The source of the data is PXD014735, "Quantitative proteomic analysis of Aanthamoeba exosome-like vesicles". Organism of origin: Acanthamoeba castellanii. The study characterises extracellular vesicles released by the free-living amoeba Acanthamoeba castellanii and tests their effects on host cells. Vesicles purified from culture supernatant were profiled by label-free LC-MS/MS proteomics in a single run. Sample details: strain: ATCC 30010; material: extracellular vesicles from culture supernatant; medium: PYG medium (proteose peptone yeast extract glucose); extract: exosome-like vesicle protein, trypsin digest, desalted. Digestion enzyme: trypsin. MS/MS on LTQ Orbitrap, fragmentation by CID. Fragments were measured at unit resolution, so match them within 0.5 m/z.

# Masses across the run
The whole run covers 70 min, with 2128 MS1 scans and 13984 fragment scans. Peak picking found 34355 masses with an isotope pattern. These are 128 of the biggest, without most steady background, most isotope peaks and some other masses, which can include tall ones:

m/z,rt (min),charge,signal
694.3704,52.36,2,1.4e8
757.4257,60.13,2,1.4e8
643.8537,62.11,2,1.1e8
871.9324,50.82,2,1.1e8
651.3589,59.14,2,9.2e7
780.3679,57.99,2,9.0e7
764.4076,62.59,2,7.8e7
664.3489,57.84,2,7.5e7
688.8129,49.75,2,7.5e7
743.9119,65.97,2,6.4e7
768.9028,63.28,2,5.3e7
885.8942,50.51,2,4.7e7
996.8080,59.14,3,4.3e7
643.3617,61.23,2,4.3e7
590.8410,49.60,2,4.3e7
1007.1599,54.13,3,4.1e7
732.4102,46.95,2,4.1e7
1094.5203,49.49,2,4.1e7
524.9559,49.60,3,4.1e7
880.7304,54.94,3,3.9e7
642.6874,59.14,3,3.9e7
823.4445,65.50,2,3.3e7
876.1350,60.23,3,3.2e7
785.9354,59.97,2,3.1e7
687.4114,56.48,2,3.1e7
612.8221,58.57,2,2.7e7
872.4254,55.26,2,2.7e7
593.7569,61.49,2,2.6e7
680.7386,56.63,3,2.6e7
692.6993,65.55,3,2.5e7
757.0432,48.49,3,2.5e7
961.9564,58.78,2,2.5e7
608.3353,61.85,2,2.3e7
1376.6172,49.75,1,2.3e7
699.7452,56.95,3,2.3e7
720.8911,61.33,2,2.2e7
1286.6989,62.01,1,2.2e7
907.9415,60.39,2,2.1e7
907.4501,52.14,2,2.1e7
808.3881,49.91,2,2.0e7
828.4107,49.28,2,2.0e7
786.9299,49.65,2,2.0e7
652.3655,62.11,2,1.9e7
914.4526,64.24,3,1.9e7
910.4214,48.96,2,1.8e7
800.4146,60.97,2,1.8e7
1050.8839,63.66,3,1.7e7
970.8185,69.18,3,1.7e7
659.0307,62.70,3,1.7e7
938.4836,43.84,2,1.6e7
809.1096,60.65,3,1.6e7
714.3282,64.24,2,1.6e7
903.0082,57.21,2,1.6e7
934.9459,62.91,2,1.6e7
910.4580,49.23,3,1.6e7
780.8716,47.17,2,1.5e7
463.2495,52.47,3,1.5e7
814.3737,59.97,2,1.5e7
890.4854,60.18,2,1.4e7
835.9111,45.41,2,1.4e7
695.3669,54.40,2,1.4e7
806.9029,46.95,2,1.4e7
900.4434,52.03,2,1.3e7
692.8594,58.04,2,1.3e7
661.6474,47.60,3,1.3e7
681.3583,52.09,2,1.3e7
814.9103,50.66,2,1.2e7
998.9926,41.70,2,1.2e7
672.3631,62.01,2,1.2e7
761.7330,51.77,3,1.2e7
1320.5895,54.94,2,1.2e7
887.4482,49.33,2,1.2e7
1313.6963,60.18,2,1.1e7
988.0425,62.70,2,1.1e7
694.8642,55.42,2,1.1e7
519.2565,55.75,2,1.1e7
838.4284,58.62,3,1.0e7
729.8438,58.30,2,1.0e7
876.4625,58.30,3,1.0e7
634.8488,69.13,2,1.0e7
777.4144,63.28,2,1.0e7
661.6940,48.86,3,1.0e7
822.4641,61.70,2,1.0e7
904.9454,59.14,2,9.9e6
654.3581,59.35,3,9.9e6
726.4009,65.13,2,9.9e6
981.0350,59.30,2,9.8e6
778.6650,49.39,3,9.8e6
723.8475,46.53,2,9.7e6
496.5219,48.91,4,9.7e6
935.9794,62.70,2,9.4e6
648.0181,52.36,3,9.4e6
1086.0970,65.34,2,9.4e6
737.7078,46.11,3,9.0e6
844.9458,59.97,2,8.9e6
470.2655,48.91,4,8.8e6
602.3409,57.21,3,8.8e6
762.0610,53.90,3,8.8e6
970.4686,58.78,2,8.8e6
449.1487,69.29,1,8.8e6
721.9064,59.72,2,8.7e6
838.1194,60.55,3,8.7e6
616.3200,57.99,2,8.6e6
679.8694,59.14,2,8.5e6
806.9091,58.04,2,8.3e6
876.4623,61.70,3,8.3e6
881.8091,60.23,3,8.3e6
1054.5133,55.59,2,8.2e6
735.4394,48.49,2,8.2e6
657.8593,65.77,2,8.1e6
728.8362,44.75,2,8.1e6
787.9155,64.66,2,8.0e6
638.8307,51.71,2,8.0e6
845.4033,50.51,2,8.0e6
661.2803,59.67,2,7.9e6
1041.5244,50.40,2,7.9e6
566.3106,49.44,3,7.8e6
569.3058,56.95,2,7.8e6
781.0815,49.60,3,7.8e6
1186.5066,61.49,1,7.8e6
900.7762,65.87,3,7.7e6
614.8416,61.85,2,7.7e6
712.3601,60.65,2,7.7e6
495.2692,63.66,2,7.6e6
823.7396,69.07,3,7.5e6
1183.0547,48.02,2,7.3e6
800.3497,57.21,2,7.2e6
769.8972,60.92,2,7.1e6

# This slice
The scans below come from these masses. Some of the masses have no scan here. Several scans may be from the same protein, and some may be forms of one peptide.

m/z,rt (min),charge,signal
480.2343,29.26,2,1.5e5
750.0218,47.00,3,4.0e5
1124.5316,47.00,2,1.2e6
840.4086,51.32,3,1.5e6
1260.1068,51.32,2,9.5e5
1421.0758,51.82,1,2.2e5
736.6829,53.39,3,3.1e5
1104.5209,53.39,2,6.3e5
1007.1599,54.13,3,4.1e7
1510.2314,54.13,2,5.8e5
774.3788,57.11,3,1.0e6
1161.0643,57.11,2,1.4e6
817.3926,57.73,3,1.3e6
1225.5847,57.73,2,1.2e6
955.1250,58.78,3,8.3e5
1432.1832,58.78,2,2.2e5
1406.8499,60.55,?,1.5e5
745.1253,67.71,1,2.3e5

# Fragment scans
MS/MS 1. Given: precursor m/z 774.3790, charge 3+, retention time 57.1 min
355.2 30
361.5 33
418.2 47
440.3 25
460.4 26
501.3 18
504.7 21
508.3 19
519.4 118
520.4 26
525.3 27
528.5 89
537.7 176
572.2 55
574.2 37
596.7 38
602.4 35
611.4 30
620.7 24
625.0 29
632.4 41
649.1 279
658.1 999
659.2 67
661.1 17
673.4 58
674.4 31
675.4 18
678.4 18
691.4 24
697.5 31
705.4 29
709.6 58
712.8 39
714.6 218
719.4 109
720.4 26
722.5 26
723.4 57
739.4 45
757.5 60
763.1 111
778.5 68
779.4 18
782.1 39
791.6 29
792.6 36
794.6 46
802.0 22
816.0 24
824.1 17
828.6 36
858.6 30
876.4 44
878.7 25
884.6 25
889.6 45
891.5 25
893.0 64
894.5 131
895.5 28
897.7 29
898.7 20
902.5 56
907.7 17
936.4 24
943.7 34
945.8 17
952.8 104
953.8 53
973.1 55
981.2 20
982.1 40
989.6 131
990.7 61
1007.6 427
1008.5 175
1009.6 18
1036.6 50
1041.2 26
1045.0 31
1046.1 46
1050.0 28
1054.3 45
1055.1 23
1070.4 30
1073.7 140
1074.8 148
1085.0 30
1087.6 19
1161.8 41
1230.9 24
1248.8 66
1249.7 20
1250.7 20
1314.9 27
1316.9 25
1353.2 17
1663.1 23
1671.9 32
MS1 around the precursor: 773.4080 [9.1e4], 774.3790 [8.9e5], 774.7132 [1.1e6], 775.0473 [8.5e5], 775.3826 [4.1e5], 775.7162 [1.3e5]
Candidates, best first:
1. LTWGSEGYLPGSPGEASLTGWR - firm
From: Uncharacterized protein (ACA1_314550, L8HGF5)
Identified fragments:
* 519.4 = y4
* 632.4 = y5
* 719.4 = y6
* 1073.7 = y10
* 537.7 = y10(2+)
* 658.1 = y13(2+)
* 714.6 = y14(2+)
* 894.5 = b8
* 1007.6 = b9
* 1161.8 = b11
* 1248.8 = b12
* 625.0 = b12(2+)
* 802.0 = b16(2+)
* 952.8 = b19(2+)
* 649.1 = y13-H2O(2+)
* 440.3 = b4-H2O
* 989.6 = b9-H2O
* 1671.9 = b17-H2O
* 520.4 = y4+i
* 720.4 = y6+i
* 895.5 = b8+i
* 990.7 = b9-H2O+i
* 1008.5 = b9+i
* 1249.7 = b12+i

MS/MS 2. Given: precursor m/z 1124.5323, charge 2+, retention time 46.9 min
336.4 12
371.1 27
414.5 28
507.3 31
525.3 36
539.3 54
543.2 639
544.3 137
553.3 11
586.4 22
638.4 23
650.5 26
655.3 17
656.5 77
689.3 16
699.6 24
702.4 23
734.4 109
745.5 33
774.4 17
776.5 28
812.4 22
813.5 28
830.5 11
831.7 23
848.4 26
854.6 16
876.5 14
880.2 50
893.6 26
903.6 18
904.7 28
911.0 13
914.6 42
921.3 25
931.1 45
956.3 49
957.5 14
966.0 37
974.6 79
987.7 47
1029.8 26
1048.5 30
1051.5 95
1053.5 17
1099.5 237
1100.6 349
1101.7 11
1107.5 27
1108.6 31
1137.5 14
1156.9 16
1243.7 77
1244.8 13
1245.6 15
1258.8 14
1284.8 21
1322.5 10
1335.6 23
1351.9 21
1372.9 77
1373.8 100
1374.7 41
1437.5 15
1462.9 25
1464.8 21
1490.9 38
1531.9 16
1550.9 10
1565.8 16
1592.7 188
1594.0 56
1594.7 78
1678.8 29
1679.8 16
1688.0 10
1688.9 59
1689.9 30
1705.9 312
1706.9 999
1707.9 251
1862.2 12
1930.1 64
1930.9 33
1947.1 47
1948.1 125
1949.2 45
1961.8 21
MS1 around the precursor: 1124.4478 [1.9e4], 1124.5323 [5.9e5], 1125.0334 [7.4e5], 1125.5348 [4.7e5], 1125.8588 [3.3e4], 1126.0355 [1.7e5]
Candidates, best first:
1. SRPTQELTWGSEGYLPGSPGE - firm
From: Uncharacterized protein (ACA1_314550, L8HGF5)
Identified fragments:
* 543.2 = y6
* 656.5 = y7
* 876.5 = y9
* 1335.6 = y13
* 1678.8 = y16
* 699.6 = b6
* 812.4 = b7
* 1099.5 = b9
* 1243.7 = b11
* 1592.7 = b14
* 1705.9 = b15
* 1947.1 = b18
* 371.1 = y4-H2O
* 525.3 = y6-H2O
* 638.4 = y7-H2O
* 1688.9 = b15-NH3
* 1930.1 = b18-NH3
* 544.3 = y6+i
* 1244.8 = b11+i
* 1679.8 = y16+i
* 1689.9 = b15-NH3+i

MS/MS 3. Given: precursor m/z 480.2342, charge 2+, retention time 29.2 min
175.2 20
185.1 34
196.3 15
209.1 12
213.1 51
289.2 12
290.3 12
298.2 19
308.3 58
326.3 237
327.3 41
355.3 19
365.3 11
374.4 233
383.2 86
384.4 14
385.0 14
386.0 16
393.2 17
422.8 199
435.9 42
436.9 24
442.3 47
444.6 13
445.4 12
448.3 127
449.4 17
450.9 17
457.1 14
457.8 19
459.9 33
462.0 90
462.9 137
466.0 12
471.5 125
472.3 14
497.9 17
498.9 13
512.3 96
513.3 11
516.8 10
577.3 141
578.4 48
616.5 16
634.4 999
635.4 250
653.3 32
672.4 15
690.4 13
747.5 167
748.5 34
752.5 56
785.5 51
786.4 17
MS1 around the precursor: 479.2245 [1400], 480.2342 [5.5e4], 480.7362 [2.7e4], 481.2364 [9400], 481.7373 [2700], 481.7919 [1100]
Candidates, best first:
1. DPIGEC(+57.02)LR - firm
From: Uncharacterized protein (ACA1_314550, L8HGF5)
Identified fragments:
* 175.2 = y1
* 448.3 = y3
* 577.3 = y4
* 634.4 = y5
* 747.5 = y6
* 374.4 = y6(2+)
* 422.8 = y7(2+)
* 213.1 = b2
* 326.3 = b3
* 383.2 = b4
* 512.3 = b5
* 785.5 = b7
* 308.3 = b3-H2O
* 185.1 = a2
* 471.5 = p-H2O(2+)
* 384.4 = b4+i
* 449.4 = y3+i
* 513.3 = b5+i
* 578.4 = y4+i
* 635.4 = y5+i
* 748.5 = y6+i
* 786.4 = b7+i

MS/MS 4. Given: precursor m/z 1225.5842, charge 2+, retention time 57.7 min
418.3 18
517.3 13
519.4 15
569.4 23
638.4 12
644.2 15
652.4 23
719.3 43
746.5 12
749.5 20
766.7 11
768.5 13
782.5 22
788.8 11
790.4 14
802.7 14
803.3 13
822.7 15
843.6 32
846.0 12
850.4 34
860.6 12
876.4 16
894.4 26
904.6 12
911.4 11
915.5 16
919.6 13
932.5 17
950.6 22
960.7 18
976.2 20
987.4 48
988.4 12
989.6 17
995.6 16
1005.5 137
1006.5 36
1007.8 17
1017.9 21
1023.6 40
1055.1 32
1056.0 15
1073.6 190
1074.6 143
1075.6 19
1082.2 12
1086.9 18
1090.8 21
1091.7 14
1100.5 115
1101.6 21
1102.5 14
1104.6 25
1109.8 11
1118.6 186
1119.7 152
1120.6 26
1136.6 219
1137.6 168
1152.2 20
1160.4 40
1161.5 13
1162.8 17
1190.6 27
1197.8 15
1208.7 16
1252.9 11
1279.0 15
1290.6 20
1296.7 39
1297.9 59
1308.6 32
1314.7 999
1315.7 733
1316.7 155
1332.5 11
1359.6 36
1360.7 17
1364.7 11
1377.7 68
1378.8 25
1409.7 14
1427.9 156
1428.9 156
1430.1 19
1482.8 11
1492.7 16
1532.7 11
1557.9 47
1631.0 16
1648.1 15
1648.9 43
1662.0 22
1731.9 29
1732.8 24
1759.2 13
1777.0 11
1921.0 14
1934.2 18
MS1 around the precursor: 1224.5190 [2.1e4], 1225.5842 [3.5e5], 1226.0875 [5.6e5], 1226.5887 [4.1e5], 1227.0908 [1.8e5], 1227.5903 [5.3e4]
Against scan 1, this peptide measures about 129.04 Da heavier. Shared peaks include that scan's y6 and y10. Moved by the same mass: that scan's b8 to 1023.6 (b9 here), b9 to 1136.6 (b10 here), b12 to 1377.7 (b13 here).
Candidates, best first:
1. ELTWGSEGYLPGSPGEASLTGWR - firm
From: Uncharacterized protein (ACA1_314550, L8HGF5)
Identified fragments:
* 719.3 = y6
* 1073.6 = y10
* 1314.7 = y13
* 1427.9 = y14
* 1104.6 = y21(2+)
* 1023.6 = b9
* 1136.6 = b10
* 1377.7 = b13
* 1731.9 = b17
* 1296.7 = y13-H2O
* 1297.9 = y13-NH3
* 1152.2 = y22-H2O(2+)
* 569.4 = b5-H2O
* 1005.5 = b9-H2O
* 1118.6 = b10-H2O
* 1359.6 = b13-H2O
* 1006.5 = b9-H2O+i
* 1074.6 = y10+i
* 1119.7 = b10-H2O+i
* 1137.6 = b10+i
* 1315.7 = y13+i
* 1360.7 = b13-H2O+i
* 1378.8 = b13+i
* 1428.9 = y14+i
* 1732.8 = b17+i

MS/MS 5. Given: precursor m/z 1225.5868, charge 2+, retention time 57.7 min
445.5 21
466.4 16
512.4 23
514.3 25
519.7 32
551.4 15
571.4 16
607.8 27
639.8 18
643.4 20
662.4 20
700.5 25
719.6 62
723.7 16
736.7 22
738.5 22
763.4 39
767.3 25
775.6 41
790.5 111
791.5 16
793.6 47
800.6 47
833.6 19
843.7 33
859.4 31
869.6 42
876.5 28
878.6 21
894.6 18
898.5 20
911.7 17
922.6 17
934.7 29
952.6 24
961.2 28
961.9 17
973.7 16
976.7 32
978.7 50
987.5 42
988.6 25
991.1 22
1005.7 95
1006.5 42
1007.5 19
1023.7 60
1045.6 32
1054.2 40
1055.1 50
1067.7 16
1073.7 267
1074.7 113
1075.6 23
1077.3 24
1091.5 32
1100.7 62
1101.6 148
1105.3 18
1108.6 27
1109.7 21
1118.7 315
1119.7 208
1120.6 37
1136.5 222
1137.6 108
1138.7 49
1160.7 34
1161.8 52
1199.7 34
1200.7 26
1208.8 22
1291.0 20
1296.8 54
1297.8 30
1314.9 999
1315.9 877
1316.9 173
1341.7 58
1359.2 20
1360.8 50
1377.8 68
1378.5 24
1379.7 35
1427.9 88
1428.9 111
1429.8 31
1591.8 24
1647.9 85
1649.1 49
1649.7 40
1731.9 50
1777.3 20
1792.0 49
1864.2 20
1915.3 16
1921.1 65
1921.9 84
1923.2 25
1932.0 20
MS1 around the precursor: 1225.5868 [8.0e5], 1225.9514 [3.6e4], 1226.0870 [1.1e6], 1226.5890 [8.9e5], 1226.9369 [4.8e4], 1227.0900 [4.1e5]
The same precursor as scan 4 and at about the same time. The peaks in common include scan 4's b9, b10, b13, b17, y6, y10, y13 and y14.
Candidates, best first:
1. ELTWGSEGYLPGSPGEASLTGWR - firm
From: Uncharacterized protein (ACA1_314550, L8HGF5)
Identified fragments:
* 719.6 = y6
* 790.5 = y7
* 976.7 = y9
* 1073.7 = y10
* 1160.7 = y11
* 1314.9 = y13
* 1427.9 = y14
* 1647.9 = y16
* 1864.2 = y18
* 1921.1 = y19
* 961.2 = y19(2+)
* 1054.2 = y20(2+)
* 1023.7 = b9
* 1136.5 = b10
* 1377.8 = b13
* 1731.9 = b17
* 1932.0 = b19
* 1199.7 = y12-H2O
* 1296.8 = y13-H2O
* 512.4 = b4-H2O
* 1005.7 = b9-H2O
* 1118.7 = b10-H2O
* 775.6 = a7
* 1108.6 = a10
* 791.5 = y7+i
* 1006.5 = b9-H2O+i
* 1074.7 = y10+i
* 1119.7 = b10-H2O+i
* 1137.6 = b10+i
* 1315.9 = y13+i
* 1921.9 = y19+i

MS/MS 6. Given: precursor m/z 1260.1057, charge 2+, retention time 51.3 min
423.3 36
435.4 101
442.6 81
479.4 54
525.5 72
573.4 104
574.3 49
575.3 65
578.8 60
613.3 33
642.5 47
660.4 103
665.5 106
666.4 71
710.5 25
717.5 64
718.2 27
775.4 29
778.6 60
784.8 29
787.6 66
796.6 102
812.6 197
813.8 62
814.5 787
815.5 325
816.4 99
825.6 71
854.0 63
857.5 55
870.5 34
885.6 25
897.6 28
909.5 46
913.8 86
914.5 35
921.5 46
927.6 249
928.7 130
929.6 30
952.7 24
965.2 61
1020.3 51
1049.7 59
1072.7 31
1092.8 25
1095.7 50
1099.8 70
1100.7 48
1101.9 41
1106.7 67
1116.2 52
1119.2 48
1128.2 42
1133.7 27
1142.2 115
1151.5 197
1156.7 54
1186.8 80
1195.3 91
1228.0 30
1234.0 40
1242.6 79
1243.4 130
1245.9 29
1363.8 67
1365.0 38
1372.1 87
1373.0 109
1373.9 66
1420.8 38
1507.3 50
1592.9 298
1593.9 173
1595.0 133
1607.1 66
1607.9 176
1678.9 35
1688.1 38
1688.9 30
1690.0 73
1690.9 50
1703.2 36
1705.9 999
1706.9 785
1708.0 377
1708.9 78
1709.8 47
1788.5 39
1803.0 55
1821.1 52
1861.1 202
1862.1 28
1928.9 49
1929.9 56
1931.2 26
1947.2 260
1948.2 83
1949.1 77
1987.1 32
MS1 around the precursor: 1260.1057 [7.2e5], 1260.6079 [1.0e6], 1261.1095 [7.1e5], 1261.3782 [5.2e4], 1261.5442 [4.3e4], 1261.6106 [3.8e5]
Relative to scan 2, this peptide measures about 271.15 Da heavier. Recurring here: that scan's b7, b9, b14, b15 and b18. Shifted by that mass: that scan's y6 to 814.5 (y9 here), y7 to 927.6 (y10 here).
Candidates, best first:
1. SRPTQELTWGSEGYLPGSPGEASL - firm
From: Uncharacterized protein (ACA1_314550, L8HGF5)
Identified fragments:
* 573.4 = y6
* 660.4 = y7
* 717.5 = y8
* 814.5 = y9
* 927.6 = y10
* 1363.8 = y14
* 1420.8 = y15
* 1708.0 = y17
* 1821.1 = y18
* 442.6 = b4
* 812.6 = b7
* 913.8 = b8
* 1099.8 = b9
* 1156.7 = b10
* 1373.0 = b12
* 1592.9 = b14
* 1705.9 = b15
* 1947.2 = b18
* 1151.5 = b22(2+)
* 642.5 = y7-H2O
* 1072.7 = y11-H2O
* 1688.1 = b15-H2O
* 1142.2 = b22-H2O(2+)
* 885.6 = a8
* 574.3 = y6+i
* 815.5 = y9+i
* 928.7 = y10+i
* 1100.7 = b9+i
* 1373.9 = b12+i
* 1593.9 = b14+i
* 1706.9 = b15+i
* 1708.9 = y17+i
* 1948.2 = b18+i

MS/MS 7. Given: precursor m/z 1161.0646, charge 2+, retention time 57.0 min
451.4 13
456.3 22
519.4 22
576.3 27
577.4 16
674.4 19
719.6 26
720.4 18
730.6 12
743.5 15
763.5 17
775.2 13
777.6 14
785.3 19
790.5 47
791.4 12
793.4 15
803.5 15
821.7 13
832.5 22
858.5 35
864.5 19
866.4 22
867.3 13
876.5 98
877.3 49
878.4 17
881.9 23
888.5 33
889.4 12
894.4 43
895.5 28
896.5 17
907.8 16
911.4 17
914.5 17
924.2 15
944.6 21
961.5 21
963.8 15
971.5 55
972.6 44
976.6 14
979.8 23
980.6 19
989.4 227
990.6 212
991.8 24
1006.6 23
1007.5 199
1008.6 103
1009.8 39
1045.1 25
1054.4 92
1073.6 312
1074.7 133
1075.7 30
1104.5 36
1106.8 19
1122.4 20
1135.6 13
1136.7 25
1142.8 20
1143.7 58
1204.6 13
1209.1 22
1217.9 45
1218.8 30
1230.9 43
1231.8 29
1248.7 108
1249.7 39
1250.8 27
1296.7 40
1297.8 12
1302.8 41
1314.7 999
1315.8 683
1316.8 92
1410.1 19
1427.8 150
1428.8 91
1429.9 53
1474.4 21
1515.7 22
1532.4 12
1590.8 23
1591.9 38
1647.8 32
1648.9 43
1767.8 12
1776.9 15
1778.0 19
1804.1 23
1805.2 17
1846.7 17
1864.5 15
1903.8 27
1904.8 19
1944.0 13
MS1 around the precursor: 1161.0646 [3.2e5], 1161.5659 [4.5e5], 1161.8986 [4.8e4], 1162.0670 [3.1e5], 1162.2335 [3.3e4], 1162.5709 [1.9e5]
The same neutral mass as scan 1, at another charge and at about the same time. The peaks in common include that scan's b8, b9, b12, y4, y6 and y10.
Candidates, best first:
1. LTWGSEGYLPGSPGEASLTGWR - firm
From: Uncharacterized protein (ACA1_314550, L8HGF5)
Identified fragments:
* 519.4 = y4
* 719.6 = y6
* 790.5 = y7
* 976.6 = y9
* 1073.6 = y10
* 1314.7 = y13
* 1427.8 = y14
* 1590.8 = y15
* 1647.8 = y16
* 1054.4 = y20(2+)
* 894.4 = b8
* 1007.5 = b9
* 1248.7 = b12
* 1296.7 = y13-H2O
* 1045.1 = y20-H2O(2+)
* 876.5 = b8-H2O
* 989.4 = b9-H2O
* 866.4 = a8
* 791.4 = y7+i
* 895.5 = b8+i
* 1008.6 = b9+i
* 1074.7 = y10+i
* 1249.7 = b12+i
* 1297.8 = y13-H2O+i
* 1315.8 = y13+i
* 1428.8 = y14+i

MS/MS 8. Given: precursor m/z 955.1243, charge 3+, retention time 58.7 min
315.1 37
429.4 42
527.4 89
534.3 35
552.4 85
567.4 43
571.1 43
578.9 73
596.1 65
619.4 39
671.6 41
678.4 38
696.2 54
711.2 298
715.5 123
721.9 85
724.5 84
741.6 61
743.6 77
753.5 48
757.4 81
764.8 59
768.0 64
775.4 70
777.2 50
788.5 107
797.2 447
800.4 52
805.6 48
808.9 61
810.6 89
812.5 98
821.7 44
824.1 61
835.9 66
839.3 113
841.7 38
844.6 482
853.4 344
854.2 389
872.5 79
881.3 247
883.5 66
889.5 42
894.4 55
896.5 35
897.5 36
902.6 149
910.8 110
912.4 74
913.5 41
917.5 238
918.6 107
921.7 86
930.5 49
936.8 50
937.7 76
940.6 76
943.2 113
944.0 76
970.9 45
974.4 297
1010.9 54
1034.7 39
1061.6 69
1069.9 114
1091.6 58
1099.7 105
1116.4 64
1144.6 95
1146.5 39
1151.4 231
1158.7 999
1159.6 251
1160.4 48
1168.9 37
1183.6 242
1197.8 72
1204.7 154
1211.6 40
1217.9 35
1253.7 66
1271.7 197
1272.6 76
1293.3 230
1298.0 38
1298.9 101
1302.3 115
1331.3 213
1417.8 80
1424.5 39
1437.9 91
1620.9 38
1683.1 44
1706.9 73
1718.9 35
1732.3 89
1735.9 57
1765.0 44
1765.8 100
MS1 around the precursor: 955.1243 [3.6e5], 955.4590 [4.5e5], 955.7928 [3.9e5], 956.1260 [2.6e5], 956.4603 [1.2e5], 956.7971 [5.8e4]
Relative to scan 6, the neutral mass is about 344.15 Da heavier. The peaks in common include scan 6's b7, b9 and b22(2+). Shifted by that mass: that scan's y6 to 917.5 (y9 here), y8 to 1061.6 (y11 here), y9 to 1158.7 (y12 here), y10 to 1271.7 (y13 here), y15 to 1765.0 (y18 here).
Candidates, best first:
1. SRPTQELTWGSEGYLPGSPGEASLTGW - good
From: Uncharacterized protein (ACA1_314550, L8HGF5)
Identified fragments:
* 917.5 = y9
* 1061.6 = y11
* 1158.7 = y12
* 1271.7 = y13
* 1620.9 = y16
* 1765.0 = y18
* 812.5 = b7
* 1099.7 = b9
* 715.5 = b13(2+)
* 797.2 = b14(2+)
* 853.4 = b15(2+)
* 930.5 = b17(2+)
* 974.4 = b18(2+)
* 1151.4 = b22(2+)
* 552.4 = b5-H2O
* 896.5 = b8-NH3
* 844.6 = b15-H2O(2+)
* 921.7 = b17-H2O(2+)
* 918.6 = y9+i
* 1159.6 = y12+i
* 1272.6 = y13+i

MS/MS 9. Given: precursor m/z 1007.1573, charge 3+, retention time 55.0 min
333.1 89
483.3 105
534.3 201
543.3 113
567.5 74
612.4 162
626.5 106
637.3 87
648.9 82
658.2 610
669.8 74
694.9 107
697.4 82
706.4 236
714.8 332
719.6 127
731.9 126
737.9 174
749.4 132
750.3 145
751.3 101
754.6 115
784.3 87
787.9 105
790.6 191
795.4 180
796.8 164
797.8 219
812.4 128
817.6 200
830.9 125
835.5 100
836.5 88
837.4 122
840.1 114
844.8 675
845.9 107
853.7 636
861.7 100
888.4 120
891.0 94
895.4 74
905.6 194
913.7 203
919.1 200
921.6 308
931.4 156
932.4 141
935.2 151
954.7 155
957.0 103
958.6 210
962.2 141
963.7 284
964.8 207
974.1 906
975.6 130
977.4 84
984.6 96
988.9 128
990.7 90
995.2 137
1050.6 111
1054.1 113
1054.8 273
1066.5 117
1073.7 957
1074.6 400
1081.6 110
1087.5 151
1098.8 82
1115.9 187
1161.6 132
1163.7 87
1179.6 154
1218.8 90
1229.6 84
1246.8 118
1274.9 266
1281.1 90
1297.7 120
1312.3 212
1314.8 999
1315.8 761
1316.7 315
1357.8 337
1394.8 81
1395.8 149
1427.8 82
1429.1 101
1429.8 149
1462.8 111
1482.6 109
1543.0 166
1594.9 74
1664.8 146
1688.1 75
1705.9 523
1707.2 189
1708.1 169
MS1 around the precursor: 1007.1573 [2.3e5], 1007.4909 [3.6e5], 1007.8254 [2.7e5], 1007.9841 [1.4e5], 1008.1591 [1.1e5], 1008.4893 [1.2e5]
Relative to scan 8, this peptide measures about 156.10 Da heavier. Shared peaks include that scan's b7, b15(2+) and b18(2+). Shifted by that mass: that scan's y9 to 1073.7 (y10 here), y12 to 1314.8 (y13 here), y13 to 1427.8 (y14 here).
Candidates, best first:
1. SRPTQELTWGSEGYLPGSPGEASLTGWR - good
From: Uncharacterized protein (ACA1_314550, L8HGF5)
Identified fragments:
* 719.6 = y6
* 790.6 = y7
* 1073.7 = y10
* 1314.8 = y13
* 658.2 = y13(2+)
* 1427.8 = y14
* 714.8 = y14(2+)
* 1054.1 = y20(2+)
* 812.4 = b7
* 913.7 = b8
* 1429.8 = b13
* 1705.9 = b15
* 853.7 = b15(2+)
* 974.1 = b18(2+)
* 1115.9 = b21(2+)
* 958.6 = y9-H2O
* 895.4 = b8-H2O
* 1081.6 = b9-H2O
* 1688.1 = b15-H2O
* 844.8 = b15-H2O(2+)
* 921.6 = b17-H2O(2+)
* 1074.6 = y10+i
* 1315.8 = y13+i

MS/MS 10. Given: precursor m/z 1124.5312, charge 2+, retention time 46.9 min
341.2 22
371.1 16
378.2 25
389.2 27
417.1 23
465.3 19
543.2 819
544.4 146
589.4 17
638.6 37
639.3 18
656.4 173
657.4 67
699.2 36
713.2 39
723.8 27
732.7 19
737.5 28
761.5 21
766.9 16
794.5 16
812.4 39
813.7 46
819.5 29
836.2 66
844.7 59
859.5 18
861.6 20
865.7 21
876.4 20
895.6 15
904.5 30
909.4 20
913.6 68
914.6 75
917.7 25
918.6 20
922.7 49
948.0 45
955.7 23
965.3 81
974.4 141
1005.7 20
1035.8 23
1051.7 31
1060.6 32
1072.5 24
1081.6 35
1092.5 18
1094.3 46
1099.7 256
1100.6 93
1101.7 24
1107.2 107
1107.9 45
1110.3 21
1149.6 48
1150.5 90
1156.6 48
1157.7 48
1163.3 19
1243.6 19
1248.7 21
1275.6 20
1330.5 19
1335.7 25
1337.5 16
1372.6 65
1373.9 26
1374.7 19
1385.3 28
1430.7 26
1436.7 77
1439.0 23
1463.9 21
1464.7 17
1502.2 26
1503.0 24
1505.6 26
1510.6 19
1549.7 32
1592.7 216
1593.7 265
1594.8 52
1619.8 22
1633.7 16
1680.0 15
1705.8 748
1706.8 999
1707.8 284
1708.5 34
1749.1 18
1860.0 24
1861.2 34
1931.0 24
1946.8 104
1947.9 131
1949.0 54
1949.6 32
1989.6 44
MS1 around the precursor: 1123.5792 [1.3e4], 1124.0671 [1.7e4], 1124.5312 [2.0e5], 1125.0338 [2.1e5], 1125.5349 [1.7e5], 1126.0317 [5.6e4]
The same precursor as scan 2 and at about the same time. Shared peaks include scan 2's b11, b14, b15, b18, y6, y7, y9 and y13.
Candidates, best first:
1. SRPTQELTWGSEGYLPGSPGE - firm
From: Uncharacterized protein (ACA1_314550, L8HGF5)
Identified fragments:
* 389.2 = y4
* 543.2 = y6
* 656.4 = y7
* 819.5 = y8
* 876.4 = y9
* 1149.6 = y12
* 1335.7 = y13
* 1436.7 = y14
* 1549.7 = y15
* 341.2 = b3
* 699.2 = b6
* 812.4 = b7
* 913.6 = b8
* 1099.7 = b9
* 1156.6 = b10
* 1243.6 = b11
* 1372.6 = b12
* 1592.7 = b14
* 1705.8 = b15
* 1860.0 = b17
* 1946.8 = b18
* 974.4 = b18(2+)
* 1081.6 = b9-H2O
* 544.4 = y6+i
* 657.4 = y7+i
* 1100.6 = b9+i
* 1593.7 = b14+i
* 1947.9 = b18+i

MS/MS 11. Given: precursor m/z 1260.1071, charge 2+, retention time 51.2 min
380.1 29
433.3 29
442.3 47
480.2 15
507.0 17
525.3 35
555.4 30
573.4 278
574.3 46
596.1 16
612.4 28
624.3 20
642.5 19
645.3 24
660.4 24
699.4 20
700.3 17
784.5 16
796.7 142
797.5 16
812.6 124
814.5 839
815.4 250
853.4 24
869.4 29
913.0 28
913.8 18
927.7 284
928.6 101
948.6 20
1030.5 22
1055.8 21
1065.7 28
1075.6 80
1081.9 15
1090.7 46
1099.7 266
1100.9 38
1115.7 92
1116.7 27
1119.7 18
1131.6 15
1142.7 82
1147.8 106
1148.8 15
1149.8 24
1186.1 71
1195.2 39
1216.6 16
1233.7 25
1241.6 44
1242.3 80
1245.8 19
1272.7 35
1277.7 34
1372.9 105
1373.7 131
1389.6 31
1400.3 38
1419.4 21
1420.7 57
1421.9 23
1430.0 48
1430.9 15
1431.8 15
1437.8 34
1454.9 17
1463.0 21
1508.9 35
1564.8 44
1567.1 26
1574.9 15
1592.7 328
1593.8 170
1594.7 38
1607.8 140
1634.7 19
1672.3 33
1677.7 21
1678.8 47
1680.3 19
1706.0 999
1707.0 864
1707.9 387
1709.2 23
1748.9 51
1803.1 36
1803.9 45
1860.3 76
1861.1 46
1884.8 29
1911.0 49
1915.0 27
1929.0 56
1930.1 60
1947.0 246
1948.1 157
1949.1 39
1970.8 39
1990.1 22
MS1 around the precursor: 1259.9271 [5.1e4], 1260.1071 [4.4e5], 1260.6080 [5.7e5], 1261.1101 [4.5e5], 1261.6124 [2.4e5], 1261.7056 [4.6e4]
The same precursor as scan 6 and at about the same time. Shared peaks include scan 6's b15, b18, y6, y7, y9, y10, y15 and y17.
Candidates, best first:
1. SRPTQELTWGSEGYLPGSPGEASL - firm
From: Uncharacterized protein (ACA1_314550, L8HGF5)
Identified fragments:
* 573.4 = y6
* 660.4 = y7
* 814.5 = y9
* 927.7 = y10
* 1090.7 = y11
* 1147.8 = y12
* 1420.7 = y15
* 1707.9 = y17
* 442.3 = b4
* 812.6 = b7
* 1099.7 = b9
* 1372.9 = b12
* 1592.7 = b14
* 1706.0 = b15
* 1803.1 = b16
* 1947.0 = b18
* 1115.7 = b21(2+)
* 555.4 = y6-H2O
* 642.5 = y7-H2O
* 1929.0 = b18-H2O
* 1564.8 = a14
* 574.3 = y6+i
* 815.4 = y9+i
* 928.6 = y10+i
* 1100.9 = b9+i
* 1148.8 = y12+i
* 1421.9 = y15+i
* 1593.8 = b14+i
* 1707.0 = b15+i
* 1948.1 = b18+i

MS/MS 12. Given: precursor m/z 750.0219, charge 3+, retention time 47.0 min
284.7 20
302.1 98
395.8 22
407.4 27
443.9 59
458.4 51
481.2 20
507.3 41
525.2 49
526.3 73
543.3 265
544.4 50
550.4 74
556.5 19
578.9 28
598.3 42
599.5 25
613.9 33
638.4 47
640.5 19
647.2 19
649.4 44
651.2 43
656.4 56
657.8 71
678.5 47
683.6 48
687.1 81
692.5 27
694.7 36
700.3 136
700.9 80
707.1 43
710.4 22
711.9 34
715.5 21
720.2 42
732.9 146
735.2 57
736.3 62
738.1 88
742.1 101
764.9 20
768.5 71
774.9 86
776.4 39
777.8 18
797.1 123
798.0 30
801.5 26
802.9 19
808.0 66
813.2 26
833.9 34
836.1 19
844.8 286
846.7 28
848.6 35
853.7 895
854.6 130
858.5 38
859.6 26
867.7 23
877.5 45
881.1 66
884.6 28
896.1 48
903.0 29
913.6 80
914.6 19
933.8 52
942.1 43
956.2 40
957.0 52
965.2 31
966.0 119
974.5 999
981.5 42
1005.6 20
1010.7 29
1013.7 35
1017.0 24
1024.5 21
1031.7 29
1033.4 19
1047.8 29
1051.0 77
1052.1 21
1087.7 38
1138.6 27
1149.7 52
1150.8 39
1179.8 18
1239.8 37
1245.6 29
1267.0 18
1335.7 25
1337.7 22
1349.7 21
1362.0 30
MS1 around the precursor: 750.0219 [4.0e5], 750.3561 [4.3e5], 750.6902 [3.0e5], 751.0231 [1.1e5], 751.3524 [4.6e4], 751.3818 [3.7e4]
Same neutral mass as scan 10, at another charge and at about the same time. Shared peaks include scan 10's b8, b18(2+), y6, y7, y12 and y13.
Candidates, best first:
1. SRPTQELTWGSEGYLPGSPGE - firm
From: Uncharacterized protein (ACA1_314550, L8HGF5)
Identified fragments:
* 302.1 = y3
* 543.3 = y6
* 656.4 = y7
* 1149.7 = y12
* 1335.7 = y13
* 913.6 = b8
* 578.9 = b10(2+)
* 687.1 = b12(2+)
* 797.1 = b14(2+)
* 853.7 = b15(2+)
* 974.5 = b18(2+)
* 525.2 = y6-H2O
* 858.5 = y9-H2O
* 544.4 = y6+i
* 859.6 = y9-H2O+i
* 914.6 = b8+i
* 1150.8 = y12+i

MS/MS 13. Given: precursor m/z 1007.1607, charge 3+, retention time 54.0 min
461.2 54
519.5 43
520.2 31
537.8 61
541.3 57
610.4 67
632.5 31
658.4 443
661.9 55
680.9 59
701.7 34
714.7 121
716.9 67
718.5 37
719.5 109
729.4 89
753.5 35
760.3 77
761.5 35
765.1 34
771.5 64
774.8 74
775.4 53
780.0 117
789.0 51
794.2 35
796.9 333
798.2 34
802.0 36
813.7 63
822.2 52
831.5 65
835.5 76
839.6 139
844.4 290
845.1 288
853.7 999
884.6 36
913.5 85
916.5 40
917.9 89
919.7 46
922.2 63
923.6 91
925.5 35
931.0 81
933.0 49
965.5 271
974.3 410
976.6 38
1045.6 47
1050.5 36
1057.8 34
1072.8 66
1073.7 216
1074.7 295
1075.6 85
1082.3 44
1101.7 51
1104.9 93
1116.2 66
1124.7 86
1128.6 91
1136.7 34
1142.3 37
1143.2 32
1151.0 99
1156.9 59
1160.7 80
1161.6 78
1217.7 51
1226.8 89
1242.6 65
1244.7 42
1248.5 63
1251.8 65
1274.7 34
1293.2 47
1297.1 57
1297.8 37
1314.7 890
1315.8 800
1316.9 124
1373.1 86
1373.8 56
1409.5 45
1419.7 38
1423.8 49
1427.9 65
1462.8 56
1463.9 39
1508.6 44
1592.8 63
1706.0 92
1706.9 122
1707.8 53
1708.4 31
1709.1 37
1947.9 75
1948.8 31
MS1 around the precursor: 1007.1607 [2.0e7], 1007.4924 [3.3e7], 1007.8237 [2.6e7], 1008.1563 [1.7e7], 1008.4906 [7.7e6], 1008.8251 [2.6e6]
The same precursor as scan 9. Shared peaks include scan 9's b15, b15(2+), b18(2+), y6, y10, y13, y14 and y14(2+).
Candidates, best first:
1. SRPTQELTWGSEGYLPGSPGEASLTGWR - firm
From: Uncharacterized protein (ACA1_314550, L8HGF5)
Identified fragments:
* 519.5 = y4
* 632.5 = y5
* 719.5 = y6
* 919.7 = y8
* 976.6 = y9
* 1073.7 = y10
* 1160.7 = y11
* 1217.7 = y12
* 1314.7 = y13
* 1427.9 = y14
* 714.7 = y14(2+)
* 1104.9 = y21(2+)
* 913.5 = b8
* 1592.8 = b14
* 796.9 = b14(2+)
* 1706.0 = b15
* 853.7 = b15(2+)
* 974.3 = b18(2+)
* 1151.0 = b22(2+)
* 1297.8 = y13-NH3
* 923.6 = y18-H2O(2+)
* 1226.8 = b11-NH3
* 844.4 = b15-H2O(2+)
* 1128.6 = a10
* 1315.8 = y13+i

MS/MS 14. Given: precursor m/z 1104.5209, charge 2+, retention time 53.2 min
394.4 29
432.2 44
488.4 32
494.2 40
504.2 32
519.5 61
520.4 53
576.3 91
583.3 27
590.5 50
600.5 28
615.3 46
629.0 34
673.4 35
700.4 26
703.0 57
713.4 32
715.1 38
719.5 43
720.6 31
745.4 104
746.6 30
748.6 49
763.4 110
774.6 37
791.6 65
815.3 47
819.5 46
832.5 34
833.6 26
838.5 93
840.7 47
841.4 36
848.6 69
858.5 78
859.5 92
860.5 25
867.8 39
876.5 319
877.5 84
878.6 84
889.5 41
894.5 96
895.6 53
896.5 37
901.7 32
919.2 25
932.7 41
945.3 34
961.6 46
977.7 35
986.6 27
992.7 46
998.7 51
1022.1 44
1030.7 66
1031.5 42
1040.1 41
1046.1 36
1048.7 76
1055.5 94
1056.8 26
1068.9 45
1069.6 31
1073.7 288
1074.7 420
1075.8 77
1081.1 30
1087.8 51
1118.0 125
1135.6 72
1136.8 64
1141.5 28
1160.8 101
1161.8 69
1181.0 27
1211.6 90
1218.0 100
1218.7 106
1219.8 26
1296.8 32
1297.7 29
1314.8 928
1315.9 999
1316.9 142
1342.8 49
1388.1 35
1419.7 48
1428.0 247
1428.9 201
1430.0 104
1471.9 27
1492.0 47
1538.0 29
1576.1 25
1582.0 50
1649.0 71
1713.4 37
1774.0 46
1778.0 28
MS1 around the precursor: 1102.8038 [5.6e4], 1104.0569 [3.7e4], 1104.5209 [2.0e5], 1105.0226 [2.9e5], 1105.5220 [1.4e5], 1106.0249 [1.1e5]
Against scan 7, the neutral mass is about 113.09 Da lighter. The peaks in common include that scan's y4, y6, y10, y13 and y14. Moved by the same mass: scan 7's b9 to 894.5 (b8 here), b12 to 1135.6 (b11 here).
Candidates, best first:
1. TWGSEGYLPGSPGEASLTGWR - firm
From: Uncharacterized protein (ACA1_314550, L8HGF5)
Identified fragments:
* 519.5 = y4
* 719.5 = y6
* 1073.7 = y10
* 1160.8 = y11
* 1218.0 = y12
* 1314.8 = y13
* 1428.0 = y14
* 432.2 = b4
* 894.5 = b8
* 1048.7 = b10
* 1135.6 = b11
* 901.7 = y8-H2O
* 1296.8 = y13-H2O
* 763.4 = b7-H2O
* 876.5 = b8-H2O
* 1030.7 = b10-H2O
* 1471.9 = b15-H2O
* 590.5 = a6
* 877.5 = b8-H2O+i
* 895.6 = b8+i
* 1031.5 = b10-H2O+i
* 1161.8 = y11+i
* 1428.9 = y14+i

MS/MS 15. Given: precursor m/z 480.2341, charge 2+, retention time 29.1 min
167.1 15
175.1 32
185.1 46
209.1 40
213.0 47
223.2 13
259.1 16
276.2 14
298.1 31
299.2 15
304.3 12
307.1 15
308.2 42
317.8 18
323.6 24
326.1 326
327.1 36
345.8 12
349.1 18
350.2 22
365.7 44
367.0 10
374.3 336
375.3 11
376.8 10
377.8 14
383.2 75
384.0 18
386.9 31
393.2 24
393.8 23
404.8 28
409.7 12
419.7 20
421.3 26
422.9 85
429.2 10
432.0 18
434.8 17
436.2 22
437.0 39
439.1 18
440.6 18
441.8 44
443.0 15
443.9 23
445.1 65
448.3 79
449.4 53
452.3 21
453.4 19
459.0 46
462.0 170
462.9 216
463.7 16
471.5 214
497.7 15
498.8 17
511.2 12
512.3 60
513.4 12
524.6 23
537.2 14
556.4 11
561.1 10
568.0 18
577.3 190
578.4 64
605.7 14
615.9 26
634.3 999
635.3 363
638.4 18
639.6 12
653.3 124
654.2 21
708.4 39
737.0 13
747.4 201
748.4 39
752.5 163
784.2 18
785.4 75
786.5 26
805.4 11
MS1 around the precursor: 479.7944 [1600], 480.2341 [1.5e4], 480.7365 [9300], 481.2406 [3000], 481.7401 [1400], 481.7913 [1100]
Same precursor as scan 3 and at about the same time. Recurring here: scan 3's b7, y1, y3, y4, y5, y6, y6(2+) and y7(2+).
Candidates, best first:
1. DPIGEC(+57.02)LR - firm
From: Uncharacterized protein (ACA1_314550, L8HGF5)
Identified fragments:
* 175.1 = y1
* 448.3 = y3
* 577.3 = y4
* 634.3 = y5
* 747.4 = y6
* 374.3 = y6(2+)
* 422.9 = y7(2+)
* 213.0 = b2
* 326.1 = b3
* 383.2 = b4
* 512.3 = b5
* 785.4 = b7
* 308.2 = b3-H2O
* 185.1 = a2
* 298.1 = a3
* 471.5 = p-H2O(2+)
* 513.4 = b5+i
* 578.4 = y4+i
* 635.3 = y5+i
* 748.4 = y6+i
* 786.5 = b7+i

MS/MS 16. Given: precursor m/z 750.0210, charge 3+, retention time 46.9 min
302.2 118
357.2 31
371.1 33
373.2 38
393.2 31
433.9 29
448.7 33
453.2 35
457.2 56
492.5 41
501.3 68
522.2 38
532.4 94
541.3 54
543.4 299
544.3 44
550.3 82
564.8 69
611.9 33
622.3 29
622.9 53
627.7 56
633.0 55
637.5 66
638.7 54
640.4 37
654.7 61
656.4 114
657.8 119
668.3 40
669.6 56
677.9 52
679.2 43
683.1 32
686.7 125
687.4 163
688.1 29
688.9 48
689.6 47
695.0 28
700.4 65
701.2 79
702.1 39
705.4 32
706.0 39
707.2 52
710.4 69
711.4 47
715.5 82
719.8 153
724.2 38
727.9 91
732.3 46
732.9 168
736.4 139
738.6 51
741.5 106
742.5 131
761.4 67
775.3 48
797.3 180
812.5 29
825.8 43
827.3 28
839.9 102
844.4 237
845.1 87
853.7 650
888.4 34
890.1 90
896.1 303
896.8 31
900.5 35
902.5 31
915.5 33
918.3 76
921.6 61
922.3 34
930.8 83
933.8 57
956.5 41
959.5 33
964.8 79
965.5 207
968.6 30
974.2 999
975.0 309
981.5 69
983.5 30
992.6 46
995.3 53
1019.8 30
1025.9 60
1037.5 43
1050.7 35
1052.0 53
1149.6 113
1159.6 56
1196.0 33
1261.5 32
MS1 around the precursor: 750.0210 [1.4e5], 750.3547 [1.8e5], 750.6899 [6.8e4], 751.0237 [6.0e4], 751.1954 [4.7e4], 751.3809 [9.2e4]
Same precursor as scan 12 and at about the same time. Recurring here: scan 12's b12(2+), b14(2+), b15(2+), b18(2+), y3, y6, y7 and y12.
Candidates, best first:
1. SRPTQELTWGSEGYLPGSPGE - firm
From: Uncharacterized protein (ACA1_314550, L8HGF5)
Identified fragments:
* 302.2 = y3
* 543.4 = y6
* 656.4 = y7
* 1149.6 = y12
* 812.5 = b7
* 550.3 = b9(2+)
* 686.7 = b12(2+)
* 715.5 = b13(2+)
* 797.3 = b14(2+)
* 853.7 = b15(2+)
* 930.8 = b17(2+)
* 974.2 = b18(2+)
* 844.4 = b15-H2O(2+)
* 544.3 = y6+i

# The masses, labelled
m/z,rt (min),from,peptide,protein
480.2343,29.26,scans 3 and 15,DPIGEC(+57.02)LR,Uncharacterized protein (L8HGF5)
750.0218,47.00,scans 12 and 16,SRPTQELTWGSEGYLPGSPGE,Uncharacterized protein (L8HGF5)
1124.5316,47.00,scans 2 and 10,SRPTQELTWGSEGYLPGSPGE,Uncharacterized protein (L8HGF5)
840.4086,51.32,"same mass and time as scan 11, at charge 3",SRPTQELTWGSEGYLPGSPGEASL,Uncharacterized protein (L8HGF5)
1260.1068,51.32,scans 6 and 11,SRPTQELTWGSEGYLPGSPGEASL,Uncharacterized protein (L8HGF5)
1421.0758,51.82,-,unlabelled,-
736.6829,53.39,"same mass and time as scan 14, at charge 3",TWGSEGYLPGSPGEASLTGWR,Uncharacterized protein (L8HGF5)
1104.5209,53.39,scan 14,TWGSEGYLPGSPGEASLTGWR,Uncharacterized protein (L8HGF5)
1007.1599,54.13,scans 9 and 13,SRPTQELTWGSEGYLPGSPGEASLTGWR,Uncharacterized protein (L8HGF5)
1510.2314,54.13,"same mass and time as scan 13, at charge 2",SRPTQELTWGSEGYLPGSPGEASLTGWR,Uncharacterized protein (L8HGF5)
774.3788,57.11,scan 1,LTWGSEGYLPGSPGEASLTGWR,Uncharacterized protein (L8HGF5)
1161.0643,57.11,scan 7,LTWGSEGYLPGSPGEASLTGWR,Uncharacterized protein (L8HGF5)
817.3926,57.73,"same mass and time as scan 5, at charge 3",ELTWGSEGYLPGSPGEASLTGWR,Uncharacterized protein (L8HGF5)
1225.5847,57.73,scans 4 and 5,ELTWGSEGYLPGSPGEASLTGWR,Uncharacterized protein (L8HGF5)
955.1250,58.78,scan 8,SRPTQELTWGSEGYLPGSPGEASLTGW,Uncharacterized protein (L8HGF5)
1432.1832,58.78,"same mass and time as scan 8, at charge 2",SRPTQELTWGSEGYLPGSPGEASLTGW,Uncharacterized protein (L8HGF5)
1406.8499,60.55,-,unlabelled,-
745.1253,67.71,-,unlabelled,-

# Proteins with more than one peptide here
- Scans 1, 2, 3, 4, 5, 6, 7, 8, 9, 10, 11, 12, 13, 14, 15 and 16: 8 peptides of Uncharacterized protein (ACA1_314550, L8HGF5). These scans cover residues 23-58 of its 174 residues.